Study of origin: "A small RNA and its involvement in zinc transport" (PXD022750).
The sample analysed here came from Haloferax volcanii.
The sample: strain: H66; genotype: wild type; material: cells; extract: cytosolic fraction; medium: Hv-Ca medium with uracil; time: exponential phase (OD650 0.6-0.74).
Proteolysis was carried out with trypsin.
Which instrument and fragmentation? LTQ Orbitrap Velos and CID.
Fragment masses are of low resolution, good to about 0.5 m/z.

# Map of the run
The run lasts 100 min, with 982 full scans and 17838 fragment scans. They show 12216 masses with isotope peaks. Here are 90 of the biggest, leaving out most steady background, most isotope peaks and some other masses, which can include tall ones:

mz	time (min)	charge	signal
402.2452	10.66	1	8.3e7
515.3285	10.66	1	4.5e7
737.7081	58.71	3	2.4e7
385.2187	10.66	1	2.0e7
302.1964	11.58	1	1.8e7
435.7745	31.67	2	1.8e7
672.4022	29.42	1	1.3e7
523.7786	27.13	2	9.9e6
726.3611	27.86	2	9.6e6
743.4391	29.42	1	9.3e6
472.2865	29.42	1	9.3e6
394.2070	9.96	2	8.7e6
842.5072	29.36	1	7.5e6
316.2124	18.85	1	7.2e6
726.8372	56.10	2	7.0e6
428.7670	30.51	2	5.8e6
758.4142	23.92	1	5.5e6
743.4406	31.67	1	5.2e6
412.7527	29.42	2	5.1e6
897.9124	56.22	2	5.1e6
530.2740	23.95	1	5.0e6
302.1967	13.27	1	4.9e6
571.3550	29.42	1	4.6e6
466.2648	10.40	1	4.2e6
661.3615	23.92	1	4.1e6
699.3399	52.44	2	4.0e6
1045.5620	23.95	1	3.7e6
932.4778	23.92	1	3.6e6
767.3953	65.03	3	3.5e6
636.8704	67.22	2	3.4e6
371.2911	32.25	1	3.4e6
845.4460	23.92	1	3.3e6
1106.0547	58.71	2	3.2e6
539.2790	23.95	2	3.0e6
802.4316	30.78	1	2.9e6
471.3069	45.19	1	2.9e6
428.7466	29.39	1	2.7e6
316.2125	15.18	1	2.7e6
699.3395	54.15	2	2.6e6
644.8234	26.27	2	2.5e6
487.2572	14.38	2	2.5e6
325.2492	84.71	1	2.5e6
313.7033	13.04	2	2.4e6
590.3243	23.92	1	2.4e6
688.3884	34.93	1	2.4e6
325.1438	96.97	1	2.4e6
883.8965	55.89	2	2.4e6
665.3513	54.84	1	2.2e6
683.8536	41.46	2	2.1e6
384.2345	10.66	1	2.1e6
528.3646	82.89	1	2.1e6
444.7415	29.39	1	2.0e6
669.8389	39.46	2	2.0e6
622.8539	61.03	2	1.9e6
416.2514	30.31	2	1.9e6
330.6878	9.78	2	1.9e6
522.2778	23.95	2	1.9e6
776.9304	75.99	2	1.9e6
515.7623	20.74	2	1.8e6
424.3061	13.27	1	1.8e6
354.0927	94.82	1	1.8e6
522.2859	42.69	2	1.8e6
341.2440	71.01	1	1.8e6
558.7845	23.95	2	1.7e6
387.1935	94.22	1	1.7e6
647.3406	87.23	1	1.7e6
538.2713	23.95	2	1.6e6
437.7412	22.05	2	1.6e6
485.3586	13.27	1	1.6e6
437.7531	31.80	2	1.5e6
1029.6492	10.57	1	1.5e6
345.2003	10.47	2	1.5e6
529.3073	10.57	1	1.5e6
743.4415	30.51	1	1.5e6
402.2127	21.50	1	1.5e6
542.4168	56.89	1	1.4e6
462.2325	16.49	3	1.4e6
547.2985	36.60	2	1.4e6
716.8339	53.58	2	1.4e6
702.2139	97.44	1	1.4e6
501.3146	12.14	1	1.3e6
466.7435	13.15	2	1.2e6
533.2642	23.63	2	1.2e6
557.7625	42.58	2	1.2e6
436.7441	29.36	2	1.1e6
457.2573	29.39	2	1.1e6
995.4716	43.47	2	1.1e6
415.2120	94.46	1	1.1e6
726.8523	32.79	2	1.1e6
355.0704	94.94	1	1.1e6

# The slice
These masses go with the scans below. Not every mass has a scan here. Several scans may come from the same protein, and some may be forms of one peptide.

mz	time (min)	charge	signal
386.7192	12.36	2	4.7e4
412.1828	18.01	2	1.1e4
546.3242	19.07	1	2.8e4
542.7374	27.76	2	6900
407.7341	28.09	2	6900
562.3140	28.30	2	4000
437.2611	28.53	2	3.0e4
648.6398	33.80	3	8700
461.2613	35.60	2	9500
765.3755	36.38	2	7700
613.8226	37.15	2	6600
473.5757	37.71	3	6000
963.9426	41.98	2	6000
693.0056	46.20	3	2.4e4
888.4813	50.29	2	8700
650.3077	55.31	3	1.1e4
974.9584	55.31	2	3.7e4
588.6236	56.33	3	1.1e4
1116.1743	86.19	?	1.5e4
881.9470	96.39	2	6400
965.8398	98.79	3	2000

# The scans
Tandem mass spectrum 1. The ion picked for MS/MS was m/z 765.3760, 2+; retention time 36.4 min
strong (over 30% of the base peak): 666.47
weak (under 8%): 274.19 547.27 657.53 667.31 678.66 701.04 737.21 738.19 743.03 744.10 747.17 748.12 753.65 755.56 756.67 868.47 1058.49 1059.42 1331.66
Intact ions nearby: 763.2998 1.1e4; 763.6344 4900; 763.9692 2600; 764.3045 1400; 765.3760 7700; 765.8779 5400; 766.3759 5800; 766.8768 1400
Ranked matches:
1. VVPGSDEAIDSADVR, probability 0.90
Protein: Probable deoxyhypusine synthase (dys, A0A8T5CTM8)
Matched peaks:
- 274.19: y2
- 547.27: y5
- 666.47: y13 2+
- 756.67: precursor-H2O 2+
- 868.47: b9
- 1331.66: y13

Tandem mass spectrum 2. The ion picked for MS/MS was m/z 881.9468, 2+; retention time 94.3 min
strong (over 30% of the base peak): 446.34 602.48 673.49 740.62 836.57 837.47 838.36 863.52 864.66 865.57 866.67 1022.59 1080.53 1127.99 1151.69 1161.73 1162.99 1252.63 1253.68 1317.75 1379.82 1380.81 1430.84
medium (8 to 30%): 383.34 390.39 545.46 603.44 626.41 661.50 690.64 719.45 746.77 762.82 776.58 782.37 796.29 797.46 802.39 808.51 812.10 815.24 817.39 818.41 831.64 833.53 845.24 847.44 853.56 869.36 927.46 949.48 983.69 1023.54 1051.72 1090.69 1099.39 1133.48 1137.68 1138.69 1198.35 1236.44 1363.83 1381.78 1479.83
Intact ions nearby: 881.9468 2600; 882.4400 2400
Ranked matches:
1. GIIVQDDGEYAGVIGEK, probability 0.99
Protein: CBS domain-containing protein (FQA18_03875, A0A558GDP7)
Matched peaks:
- 383.34: b4
- 446.34: y4
- 545.46: y5
- 602.48: y6
- 603.44: y6 M+1
- 626.41: b6
- 673.49: y7
- 740.62: y14 2+
- 836.57: y8
- 837.47: y8 M+1
- 853.56: y16 2+
- 927.46: b9
- 1022.59: y10
- 1023.54: y10 M+1
- 1090.69: b10
- 1137.68: y11
- 1138.69: y11 M+1
- 1161.73: b11
- 1252.63: y12
- 1253.68: y12 M+1
- 1317.75: b13
- 1380.81: y13
- 1381.78: y13 M+1
- 1430.84: b14
- 1479.83: y14

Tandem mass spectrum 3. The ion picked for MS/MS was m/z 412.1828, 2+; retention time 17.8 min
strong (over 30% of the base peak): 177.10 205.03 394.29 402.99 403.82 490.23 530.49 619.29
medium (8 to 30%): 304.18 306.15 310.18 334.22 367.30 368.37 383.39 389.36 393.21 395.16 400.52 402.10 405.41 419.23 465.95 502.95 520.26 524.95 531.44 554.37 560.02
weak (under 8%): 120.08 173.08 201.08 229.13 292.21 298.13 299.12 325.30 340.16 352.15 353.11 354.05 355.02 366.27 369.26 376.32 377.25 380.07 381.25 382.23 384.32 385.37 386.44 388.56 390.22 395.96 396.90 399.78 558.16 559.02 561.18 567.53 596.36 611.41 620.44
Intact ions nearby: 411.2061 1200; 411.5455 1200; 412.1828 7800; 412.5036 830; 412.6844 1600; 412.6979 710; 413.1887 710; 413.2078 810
Ranked matches:
1. GFEADER, probability 0.99
Protein: CBS domain-containing protein (FQA18_03875, A0A558GDP7)
Matched peaks:
- 120.08: F immonium
- 177.10: a2
- 205.03: b2
- 304.18: y2
- 306.15: a3
- 310.18: y5 2+
- 334.22: b3
- 402.99: precursor-H2O 2+
- 419.23: y3
- 490.23: y4
- 520.26: b5
- 619.29: y5
- 620.44: y5 M+1

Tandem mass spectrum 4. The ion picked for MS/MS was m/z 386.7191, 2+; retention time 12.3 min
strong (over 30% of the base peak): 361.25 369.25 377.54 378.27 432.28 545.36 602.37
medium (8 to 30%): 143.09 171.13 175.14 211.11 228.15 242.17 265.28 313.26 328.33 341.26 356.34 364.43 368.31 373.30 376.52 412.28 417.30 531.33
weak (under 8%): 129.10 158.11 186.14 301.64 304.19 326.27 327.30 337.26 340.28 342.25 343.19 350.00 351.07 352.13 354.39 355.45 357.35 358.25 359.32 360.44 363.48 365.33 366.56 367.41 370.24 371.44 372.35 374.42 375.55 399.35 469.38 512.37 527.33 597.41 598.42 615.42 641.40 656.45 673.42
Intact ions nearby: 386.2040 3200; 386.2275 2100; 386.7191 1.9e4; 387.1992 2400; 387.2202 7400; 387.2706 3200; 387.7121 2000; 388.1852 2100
Ranked matches:
1. AVAVAGER, probability 0.99
Protein: GNAT family N-acetyltransferase (FQA18_03140, A0A558GE90)
Matched peaks:
- 143.09: a2
- 158.11: y1-NH3
- 171.13: b2
- 175.14: y1
- 242.17: b3
- 304.19: y2
- 313.26: a4
- 341.26: b4
- 361.25: y3
- 377.54: precursor-H2O 2+
- 412.28: b5
- 432.28: y4
- 469.38: b6
- 531.33: y5
- 598.42: b7
- 602.37: y6

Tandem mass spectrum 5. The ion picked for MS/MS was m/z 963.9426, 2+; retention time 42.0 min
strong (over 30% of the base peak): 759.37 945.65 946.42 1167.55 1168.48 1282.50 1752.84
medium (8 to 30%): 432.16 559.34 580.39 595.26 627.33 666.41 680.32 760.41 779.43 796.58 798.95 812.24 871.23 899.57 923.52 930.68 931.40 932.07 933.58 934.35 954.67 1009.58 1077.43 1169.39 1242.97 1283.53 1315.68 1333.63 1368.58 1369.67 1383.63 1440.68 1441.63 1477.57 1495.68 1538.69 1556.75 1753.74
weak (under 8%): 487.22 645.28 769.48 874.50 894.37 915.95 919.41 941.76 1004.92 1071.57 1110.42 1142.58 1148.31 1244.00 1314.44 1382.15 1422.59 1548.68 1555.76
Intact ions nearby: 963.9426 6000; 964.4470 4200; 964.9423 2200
Ranked matches:
1. (-17.03)-QQQAEAEREDAEGLVDR, probability 0.99
Protein: Permease (FQA18_15865, A0A558G7H1)
Matched peaks:
- 559.34: y5
- 580.39: y10 2+
- 645.28: y11 2+
- 680.32: y12 2+
- 759.37: y7
- 760.41: y7 M+1
- 874.50: y8
- 899.57: y16-H2O 2+
- 1142.58: y10-NH3
- 1168.48: b10
- 1169.39: b10 M+1
- 1368.58: b12
- 1369.67: b12 M+1
- 1538.69: b14
- 1752.84: b16
- 1753.74: b16 M+1

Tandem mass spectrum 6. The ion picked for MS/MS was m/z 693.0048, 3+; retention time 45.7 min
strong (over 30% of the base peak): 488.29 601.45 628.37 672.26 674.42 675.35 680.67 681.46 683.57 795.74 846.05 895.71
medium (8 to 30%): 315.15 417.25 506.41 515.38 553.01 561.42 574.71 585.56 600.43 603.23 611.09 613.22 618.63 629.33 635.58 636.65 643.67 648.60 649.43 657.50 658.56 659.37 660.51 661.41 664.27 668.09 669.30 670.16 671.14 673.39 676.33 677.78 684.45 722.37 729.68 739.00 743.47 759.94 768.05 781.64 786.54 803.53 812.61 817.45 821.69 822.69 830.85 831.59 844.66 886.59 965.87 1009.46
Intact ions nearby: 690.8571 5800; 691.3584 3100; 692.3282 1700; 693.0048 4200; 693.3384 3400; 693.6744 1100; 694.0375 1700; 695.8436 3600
Ranked matches:
1. KDTAVGDSTDDQTAALAELR, probability 0.98
Protein: Permease (FQA18_15865, A0A558G7H1)
Matched peaks:
- 417.25: y3
- 488.29: y4
- 515.38: b5
- 601.45: y5
- 668.09: b13 2+
- 672.26: y6
- 673.39: y6 M+1
- 739.00: b15 2+
- 743.47: y7
- 795.74: b16 2+
- 830.85: b17 2+
- 831.59: y16 2+
- 844.66: y8
- 895.71: b18 2+

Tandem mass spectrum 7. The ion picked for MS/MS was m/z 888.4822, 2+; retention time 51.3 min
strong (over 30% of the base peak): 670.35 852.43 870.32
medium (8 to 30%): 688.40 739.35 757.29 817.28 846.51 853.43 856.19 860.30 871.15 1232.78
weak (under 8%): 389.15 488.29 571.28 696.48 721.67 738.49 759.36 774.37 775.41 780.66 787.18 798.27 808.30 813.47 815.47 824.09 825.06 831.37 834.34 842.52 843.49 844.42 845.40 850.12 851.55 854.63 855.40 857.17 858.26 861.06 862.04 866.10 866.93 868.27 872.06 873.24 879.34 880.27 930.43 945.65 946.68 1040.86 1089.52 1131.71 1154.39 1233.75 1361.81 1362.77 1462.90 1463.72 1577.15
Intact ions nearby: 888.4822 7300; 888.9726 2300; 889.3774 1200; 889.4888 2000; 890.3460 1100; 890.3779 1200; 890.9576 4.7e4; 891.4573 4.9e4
Ranked matches: no confident match

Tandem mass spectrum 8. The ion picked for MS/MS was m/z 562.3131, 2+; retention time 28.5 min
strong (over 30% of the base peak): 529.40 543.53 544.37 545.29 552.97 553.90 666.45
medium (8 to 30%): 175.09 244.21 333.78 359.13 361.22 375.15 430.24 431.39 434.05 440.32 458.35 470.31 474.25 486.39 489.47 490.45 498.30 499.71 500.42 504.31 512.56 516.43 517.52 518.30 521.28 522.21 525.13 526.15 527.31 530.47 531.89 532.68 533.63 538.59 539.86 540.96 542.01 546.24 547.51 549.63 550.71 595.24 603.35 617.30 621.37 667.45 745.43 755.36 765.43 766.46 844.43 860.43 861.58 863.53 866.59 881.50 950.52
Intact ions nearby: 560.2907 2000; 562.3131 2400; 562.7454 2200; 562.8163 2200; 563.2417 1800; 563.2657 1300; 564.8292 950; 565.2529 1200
Ranked matches:
1. GAETVHALVAR, probability 0.99
Protein: GNAT family N-acetyltransferase (FQA18_03140, A0A558GE90)
Matched peaks:
- 175.09: y1
- 333.78: y6 2+ or b7 2+
- 359.13: b4
- 434.05: y8 2+
- 440.32: y4-H2O or b5-H2O
- 458.35: y4 or b5
- 529.40: y5
- 552.97: precursor-H2O 2+
- 595.24: b6
- 666.45: y6
- 667.45: y6 M+1
- 765.43: y7
- 860.43: b9-H2O
- 861.58: b9-H2O M+1
- 866.59: y8

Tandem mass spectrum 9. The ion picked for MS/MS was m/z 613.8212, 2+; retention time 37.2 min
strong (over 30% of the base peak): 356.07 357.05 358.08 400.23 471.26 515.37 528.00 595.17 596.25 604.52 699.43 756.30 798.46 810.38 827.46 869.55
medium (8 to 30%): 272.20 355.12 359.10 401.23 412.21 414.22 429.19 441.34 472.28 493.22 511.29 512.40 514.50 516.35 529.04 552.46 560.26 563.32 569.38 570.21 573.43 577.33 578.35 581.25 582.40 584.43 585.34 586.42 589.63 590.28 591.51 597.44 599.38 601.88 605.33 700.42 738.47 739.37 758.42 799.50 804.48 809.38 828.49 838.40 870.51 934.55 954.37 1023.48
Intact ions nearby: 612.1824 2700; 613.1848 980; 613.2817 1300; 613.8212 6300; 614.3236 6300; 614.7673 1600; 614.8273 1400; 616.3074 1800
Ranked matches:
1. GDNAAVDLAPVGK, probability 0.99
Protein: IclR family transcriptional regulator (JK351_08850, A0A8T5CB28)
Matched peaks:
- 358.08: b4
- 359.10: b4 M+1
- 400.23: y4
- 401.23: y4 M+1
- 412.21: b5-NH3
- 429.19: b5
- 471.26: y5
- 472.28: y5 M+1
- 528.00: y11 2+
- 584.43: y6
- 604.52: precursor-H2O 2+
- 699.43: y7
- 700.42: y7 M+1
- 756.30: b8
- 798.46: y8
- 799.50: y8 M+1
- 809.38: b9-H2O
- 810.38: b9-NH3
- 827.46: b9
- 828.49: b9 M+1
- 869.55: y9
- 870.51: y9 M+1
- 1023.48: b11

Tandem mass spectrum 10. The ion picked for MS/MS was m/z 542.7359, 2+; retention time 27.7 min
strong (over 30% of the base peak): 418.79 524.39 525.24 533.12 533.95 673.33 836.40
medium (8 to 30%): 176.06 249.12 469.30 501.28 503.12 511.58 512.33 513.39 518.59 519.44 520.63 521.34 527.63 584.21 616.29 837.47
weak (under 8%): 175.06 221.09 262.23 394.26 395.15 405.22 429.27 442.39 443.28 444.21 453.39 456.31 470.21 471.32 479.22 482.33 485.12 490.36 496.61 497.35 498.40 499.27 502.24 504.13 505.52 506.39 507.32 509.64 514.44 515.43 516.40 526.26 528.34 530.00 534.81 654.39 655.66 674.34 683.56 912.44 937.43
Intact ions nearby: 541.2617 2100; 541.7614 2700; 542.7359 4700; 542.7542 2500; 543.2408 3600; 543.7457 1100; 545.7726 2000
Ranked matches:
1. FTYGDGPGDR, probability 0.99
Protein: Aldolase (FQA18_11595, A0A6C0UZ65)
Matched peaks:
- 175.06: y1
- 221.09: a2
- 249.12: b2
- 394.26: b3-H2O
- 418.79: y8 2+
- 444.21: y4
- 469.30: b4
- 470.21: b4 M+1
- 501.28: y5
- 502.24: y5 M+1
- 533.95: precursor-H2O 2+
- 584.21: b5
- 616.29: y6
- 673.33: y7
- 674.34: y7 M+1
- 836.40: y8
- 837.47: y8 M+1
- 937.43: y9

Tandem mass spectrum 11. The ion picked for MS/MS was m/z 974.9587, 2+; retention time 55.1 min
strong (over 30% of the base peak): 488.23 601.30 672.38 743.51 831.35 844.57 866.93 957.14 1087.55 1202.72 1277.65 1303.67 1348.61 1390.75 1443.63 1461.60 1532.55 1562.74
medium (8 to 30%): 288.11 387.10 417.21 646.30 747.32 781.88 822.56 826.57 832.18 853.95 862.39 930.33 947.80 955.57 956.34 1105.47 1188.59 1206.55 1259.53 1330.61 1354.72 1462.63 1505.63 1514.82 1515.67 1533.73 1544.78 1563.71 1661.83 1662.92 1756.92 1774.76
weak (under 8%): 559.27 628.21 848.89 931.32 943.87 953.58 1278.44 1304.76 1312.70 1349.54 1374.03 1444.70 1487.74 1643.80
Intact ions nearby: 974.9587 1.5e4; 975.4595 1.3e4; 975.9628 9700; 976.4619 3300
Compared with scan 6, this peptide measures about 128.09 Da lighter. The peaks in common include that scan's y3, y4, y5, y6, y7, y8 and y16 2+. Moved by the same mass: that scan's b5 to 387.10 (b4 here).
Ranked matches:
1. DTAVGDSTDDQTAALAELR, probability 0.99
Protein: Permease (FQA18_15865, A0A558G7H1)
Matched peaks:
- 288.11: b3 or y2
- 387.10: b4
- 417.21: y3
- 488.23: y4
- 559.27: b6
- 601.30: y5
- 628.21: b7-H2O
- 646.30: b7
- 672.38: y6
- 743.51: y7
- 747.32: b8
- 781.88: y15 2+
- 822.56: y16-H2O 2+
- 826.57: y8-H2O
- 831.35: y16 2+
- 844.57: y8
- 862.39: b9
- 866.93: y17 2+
- 955.57: y9-NH3
- 1087.55: y10
- 1105.47: b11
- 1188.59: b12-H2O
- 1202.72: y11
- 1206.55: b12
- 1259.53: b13-H2O
- 1277.65: b13
- 1303.67: y12
- 1304.76: y12 M+1
- 1330.61: b14-H2O
- 1348.61: b14
- 1349.54: b14 M+1
- 1390.75: y13
- 1443.63: b15-H2O
- 1461.60: b15
- 1462.63: b15 M+1
- 1487.74: y14-H2O
- 1505.63: y14
- 1514.82: b16-H2O
- 1532.55: b16
- 1533.73: b16 M+1
- 1544.78: y15-H2O
- 1562.74: y15
- 1563.71: y15 M+1
- 1661.83: y16
- 1662.92: y16 M+1
- 1756.92: b18-H2O
- 1774.76: b18

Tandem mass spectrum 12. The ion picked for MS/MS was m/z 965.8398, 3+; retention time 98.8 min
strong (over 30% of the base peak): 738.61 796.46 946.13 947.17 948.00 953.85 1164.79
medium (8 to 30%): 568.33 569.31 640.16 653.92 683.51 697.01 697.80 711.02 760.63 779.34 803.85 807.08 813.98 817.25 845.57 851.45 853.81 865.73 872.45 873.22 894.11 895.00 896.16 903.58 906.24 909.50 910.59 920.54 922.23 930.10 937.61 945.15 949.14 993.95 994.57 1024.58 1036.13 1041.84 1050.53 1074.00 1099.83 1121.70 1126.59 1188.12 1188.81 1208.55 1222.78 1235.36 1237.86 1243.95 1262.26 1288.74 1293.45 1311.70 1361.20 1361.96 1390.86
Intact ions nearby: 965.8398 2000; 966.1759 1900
Ranked matches:
1. LPVVNDEGRLEGILTTYDLVEFM(+15.99)VR at M+1, probability 0.75
2. LPVVN(+0.98)DEGRLEGILTTYDLVEFM(+15.99)VR, probability 0.20
Protein: CBS domain-containing protein (FQA18_03875, A0A558GDP7)
Matched peaks, taking the likeliest candidate:
- 568.33: y4
- 697.01: b13 2+
- 796.46: y6
- 909.50: y7
- 910.59: y7 M+1
- 1024.58: y8
- 1036.13: y17 2+
- 1099.83: b20 2+
- 1222.78: b11
- 1237.86: b22 2+
- 1243.95: y21 2+
- 1288.74: y10
- 1293.45: y22 2+
- 1361.20: b24 2+

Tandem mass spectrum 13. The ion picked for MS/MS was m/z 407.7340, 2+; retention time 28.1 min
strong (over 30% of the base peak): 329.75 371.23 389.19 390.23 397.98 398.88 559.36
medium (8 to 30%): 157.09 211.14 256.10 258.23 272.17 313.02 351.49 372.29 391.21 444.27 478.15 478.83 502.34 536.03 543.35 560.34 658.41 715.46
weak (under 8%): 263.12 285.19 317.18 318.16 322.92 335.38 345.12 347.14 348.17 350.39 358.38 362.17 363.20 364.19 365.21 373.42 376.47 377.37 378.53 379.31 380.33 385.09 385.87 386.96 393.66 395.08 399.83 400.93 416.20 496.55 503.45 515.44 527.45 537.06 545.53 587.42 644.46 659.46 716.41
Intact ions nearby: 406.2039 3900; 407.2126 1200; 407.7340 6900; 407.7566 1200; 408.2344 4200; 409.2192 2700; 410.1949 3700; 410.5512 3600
Ranked matches:
1. VGVGMVPR, probability 0.99
Protein: Cation:proton antiporter (JK351_06310, A0A8T5BYU0)
Matched peaks:
- 157.09: b2
- 256.10: b3
- 272.17: y2
- 285.19: a4
- 329.75: y6 2+
- 371.23: y3
- 372.29: y3 M+1
- 398.88: precursor-H2O 2+
- 444.27: b5
- 502.34: y4
- 503.45: y4 M+1
- 543.35: b6
- 559.36: y5
- 560.34: y5 M+1
- 658.41: y6
- 659.46: y6 M+1
- 715.46: y7
- 716.41: y7 M+1

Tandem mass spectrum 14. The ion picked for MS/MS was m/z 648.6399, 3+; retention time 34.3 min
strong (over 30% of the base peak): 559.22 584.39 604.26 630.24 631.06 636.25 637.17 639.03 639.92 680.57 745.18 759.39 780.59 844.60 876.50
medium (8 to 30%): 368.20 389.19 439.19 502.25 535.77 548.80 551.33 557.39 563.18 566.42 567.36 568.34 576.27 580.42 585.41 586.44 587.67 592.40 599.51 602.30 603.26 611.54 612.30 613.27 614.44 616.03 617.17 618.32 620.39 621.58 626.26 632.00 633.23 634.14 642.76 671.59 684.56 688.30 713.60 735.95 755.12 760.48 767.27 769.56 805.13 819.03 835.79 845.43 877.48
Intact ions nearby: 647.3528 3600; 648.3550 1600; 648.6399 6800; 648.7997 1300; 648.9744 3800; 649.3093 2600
Relative to scan 5, the neutral mass is about 17.03 Da heavier. Shared peaks include scan 5's y5, y7, y10 2+ and y12 2+.
Ranked matches:
1. QQQAEAEREDAEGLVDR, probability 0.99
Protein: Permease (FQA18_15865, A0A558G7H1)
Matched peaks:
- 389.19: y3
- 502.25: y4 or y9 2+
- 535.77: b9 2+
- 559.22: y5
- 580.42: y10 2+
- 642.76: precursor-H2O 3+
- 680.57: y12 2+
- 688.30: y6
- 745.18: y13 2+
- 759.39: y7
- 760.48: y7 M+1
- 767.27: b7-H2O
- 780.59: y14 2+
- 844.60: y15 2+

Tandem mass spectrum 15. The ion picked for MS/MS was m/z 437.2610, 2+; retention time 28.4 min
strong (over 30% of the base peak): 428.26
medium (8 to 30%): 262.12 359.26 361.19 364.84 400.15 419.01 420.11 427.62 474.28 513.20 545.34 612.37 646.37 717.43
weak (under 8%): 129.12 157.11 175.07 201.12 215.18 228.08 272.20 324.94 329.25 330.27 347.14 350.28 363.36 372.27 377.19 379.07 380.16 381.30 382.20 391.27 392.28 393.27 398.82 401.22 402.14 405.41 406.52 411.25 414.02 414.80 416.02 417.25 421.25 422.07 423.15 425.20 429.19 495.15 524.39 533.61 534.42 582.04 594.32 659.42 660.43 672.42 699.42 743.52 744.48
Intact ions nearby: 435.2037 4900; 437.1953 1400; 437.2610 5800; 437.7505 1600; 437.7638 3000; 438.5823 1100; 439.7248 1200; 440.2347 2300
Ranked matches:
1. GVATALVSR, probability 0.99
Protein: GNAT family N-acetyltransferase (FQA18_03140, A0A558GE90)
Matched peaks:
- 129.12: a2
- 175.07: y1
- 228.08: b3
- 262.12: y2
- 329.25: b4
- 359.26: y7 2+
- 361.19: y3
- 382.20: b5-H2O
- 400.15: b5
- 428.26: precursor-H2O 2+
- 474.28: y4
- 513.20: b6
- 545.34: y5
- 594.32: b7-H2O
- 612.37: b7
- 646.37: y6
- 717.43: y7

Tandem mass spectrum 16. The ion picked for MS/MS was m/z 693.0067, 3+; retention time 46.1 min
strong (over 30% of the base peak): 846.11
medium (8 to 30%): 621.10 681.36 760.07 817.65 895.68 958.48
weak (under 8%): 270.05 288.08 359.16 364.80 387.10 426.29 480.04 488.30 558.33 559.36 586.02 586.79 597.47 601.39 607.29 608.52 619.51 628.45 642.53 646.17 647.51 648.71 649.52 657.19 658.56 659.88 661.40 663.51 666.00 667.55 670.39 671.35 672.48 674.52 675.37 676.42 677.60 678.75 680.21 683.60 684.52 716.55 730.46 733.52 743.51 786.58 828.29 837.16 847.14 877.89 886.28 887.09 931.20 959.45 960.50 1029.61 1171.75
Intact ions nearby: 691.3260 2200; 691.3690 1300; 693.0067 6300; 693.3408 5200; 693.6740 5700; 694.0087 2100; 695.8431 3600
Against scan 11, the neutral mass is about 128.10 Da heavier. Shared peaks include scan 11's b4. Moved by the same mass, divided by the ion's charge: scan 11's y15 2+ to 846.11 (y16 2+ here), y16 2+ to 895.68 (y17 2+ here), y17 2+ to 931.20 (y18 2+ here).
Ranked matches:
1. DTAVGDSTDDQTAALAELRK, probability 0.90
Protein: Permease (FQA18_15865, A0A558G7H1)
Matched peaks:
- 270.05: b3-H2O
- 288.08: b3
- 387.10: b4
- 597.47: y17 3+
- 621.10: y18 3+
- 716.55: y13 2+
- 760.07: y14 2+
- 817.65: y15 2+
- 846.11: y16 2+
- 895.68: y17 2+
- 931.20: y18 2+

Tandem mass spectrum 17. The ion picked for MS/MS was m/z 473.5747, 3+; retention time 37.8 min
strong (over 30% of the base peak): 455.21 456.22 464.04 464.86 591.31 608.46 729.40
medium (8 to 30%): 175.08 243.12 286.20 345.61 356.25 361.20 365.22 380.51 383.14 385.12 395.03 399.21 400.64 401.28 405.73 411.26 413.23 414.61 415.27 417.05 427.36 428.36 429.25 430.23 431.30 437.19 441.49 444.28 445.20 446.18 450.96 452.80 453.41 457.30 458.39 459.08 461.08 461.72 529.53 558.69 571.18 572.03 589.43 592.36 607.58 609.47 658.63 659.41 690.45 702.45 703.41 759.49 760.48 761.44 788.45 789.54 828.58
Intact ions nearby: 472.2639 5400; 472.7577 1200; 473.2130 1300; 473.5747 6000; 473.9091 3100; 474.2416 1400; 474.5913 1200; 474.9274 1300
Ranked matches:
1. LKLDTSAVDDADR, probability 0.99
Protein: Permease (FQA18_15865, A0A558G7H1)
Matched peaks:
- 175.08: y1
- 345.61: y6 2+
- 361.20: y3
- 365.22: b7 2+
- 589.43: y11 2+
- 591.31: y5
- 592.36: y5 M+1
- 690.45: y6
- 729.40: b7
- 828.58: b8

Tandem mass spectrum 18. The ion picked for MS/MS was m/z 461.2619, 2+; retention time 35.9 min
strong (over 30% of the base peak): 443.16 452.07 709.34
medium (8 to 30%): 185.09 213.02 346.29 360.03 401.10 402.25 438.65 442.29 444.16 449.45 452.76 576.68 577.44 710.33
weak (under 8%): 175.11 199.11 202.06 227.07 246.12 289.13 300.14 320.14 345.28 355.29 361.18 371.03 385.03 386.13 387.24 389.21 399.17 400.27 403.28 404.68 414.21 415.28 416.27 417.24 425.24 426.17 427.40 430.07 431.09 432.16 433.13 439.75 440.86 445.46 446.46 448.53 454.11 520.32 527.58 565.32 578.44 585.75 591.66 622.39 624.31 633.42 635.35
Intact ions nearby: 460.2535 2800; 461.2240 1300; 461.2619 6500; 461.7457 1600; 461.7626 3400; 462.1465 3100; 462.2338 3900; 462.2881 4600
Ranked matches:
1. VLSGYLGGR, probability 0.99
Protein: Cation:proton antiporter (JK351_06310, A0A8T5BYU0)
Matched peaks:
- 175.11: y1
- 185.09: a2
- 213.02: b2
- 289.13: y3
- 300.14: b3
- 346.29: y7-H2O 2+
- 452.07: precursor-H2O 2+
- 520.32: b5
- 565.32: y5
- 622.39: y6
- 633.42: b6
- 709.34: y7
- 710.33: y7 M+1

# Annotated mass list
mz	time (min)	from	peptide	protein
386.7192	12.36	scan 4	AVAVAGER	GNAT family N-acetyltransferase (A0A558GE90)
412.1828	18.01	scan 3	GFEADER	CBS domain-containing protein (A0A558GDP7)
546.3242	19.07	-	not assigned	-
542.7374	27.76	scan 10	FTYGDGPGDR	Aldolase (A0A6C0UZ65)
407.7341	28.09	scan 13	VGVGMVPR	Cation:proton antiporter (A0A8T5BYU0)
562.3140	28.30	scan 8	GAETVHALVAR	GNAT family N-acetyltransferase (A0A558GE90)
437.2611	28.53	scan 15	GVATALVSR	GNAT family N-acetyltransferase (A0A558GE90)
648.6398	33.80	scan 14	QQQAEAEREDAEGLVDR	Permease (A0A558G7H1)
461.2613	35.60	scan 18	VLSGYLGGR	Cation:proton antiporter (A0A8T5BYU0)
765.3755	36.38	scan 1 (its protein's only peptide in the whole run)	VVPGSDEAIDSADVR	dys (rests on one peptide)
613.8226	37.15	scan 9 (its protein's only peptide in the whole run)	GDNAAVDLAPVGK	IclR family transcriptional regulator (A0A8T5CB28) (rests on one peptide)
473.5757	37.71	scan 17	LKLDTSAVDDADR	Permease (A0A558G7H1)
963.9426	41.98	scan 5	(-17.03)-QQQAEAEREDAEGLVDR	Permease (A0A558G7H1)
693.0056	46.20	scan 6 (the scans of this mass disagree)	KDTAVGDSTDDQTAALAELR	Permease (A0A558G7H1)
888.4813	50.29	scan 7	not assigned	-
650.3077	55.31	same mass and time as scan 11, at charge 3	DTAVGDSTDDQTAALAELR	Permease (A0A558G7H1)
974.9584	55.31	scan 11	DTAVGDSTDDQTAALAELR	Permease (A0A558G7H1)
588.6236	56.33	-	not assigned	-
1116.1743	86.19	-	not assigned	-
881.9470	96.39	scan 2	GIIVQDDGEYAGVIGEK	CBS domain-containing protein (A0A558GDP7)
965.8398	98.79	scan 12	LPVVNDEGRLEGILTTYDLVEFM(+15.99)VR at M+1 (uncertain)	CBS domain-containing protein (A0A558GDP7)

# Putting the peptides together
- Scans 2, 3 and 12: 3 peptides of CBS domain-containing protein (FQA18_03875, A0A558GDP7). These scans cover residues 34-50, 156-180 and 362-368 of its 380 residues.
- Scans 4, 8 and 15: 3 peptides of GNAT family N-acetyltransferase (FQA18_03140, A0A558GE90). These scans cover residues 147-174 of its 211 residues.
- Scans 5, 6, 11, 14, 16 and 17: 5 peptides of Permease (FQA18_15865, A0A558G7H1). These scans cover residues 213-225 and 256-293 of its 299 residues.
- Scans 13 and 18: 2 peptides of Cation:proton antiporter (JK351_06310, A0A8T5BYU0). These scans cover residues 310-318 and 330-337 of its 404 residues.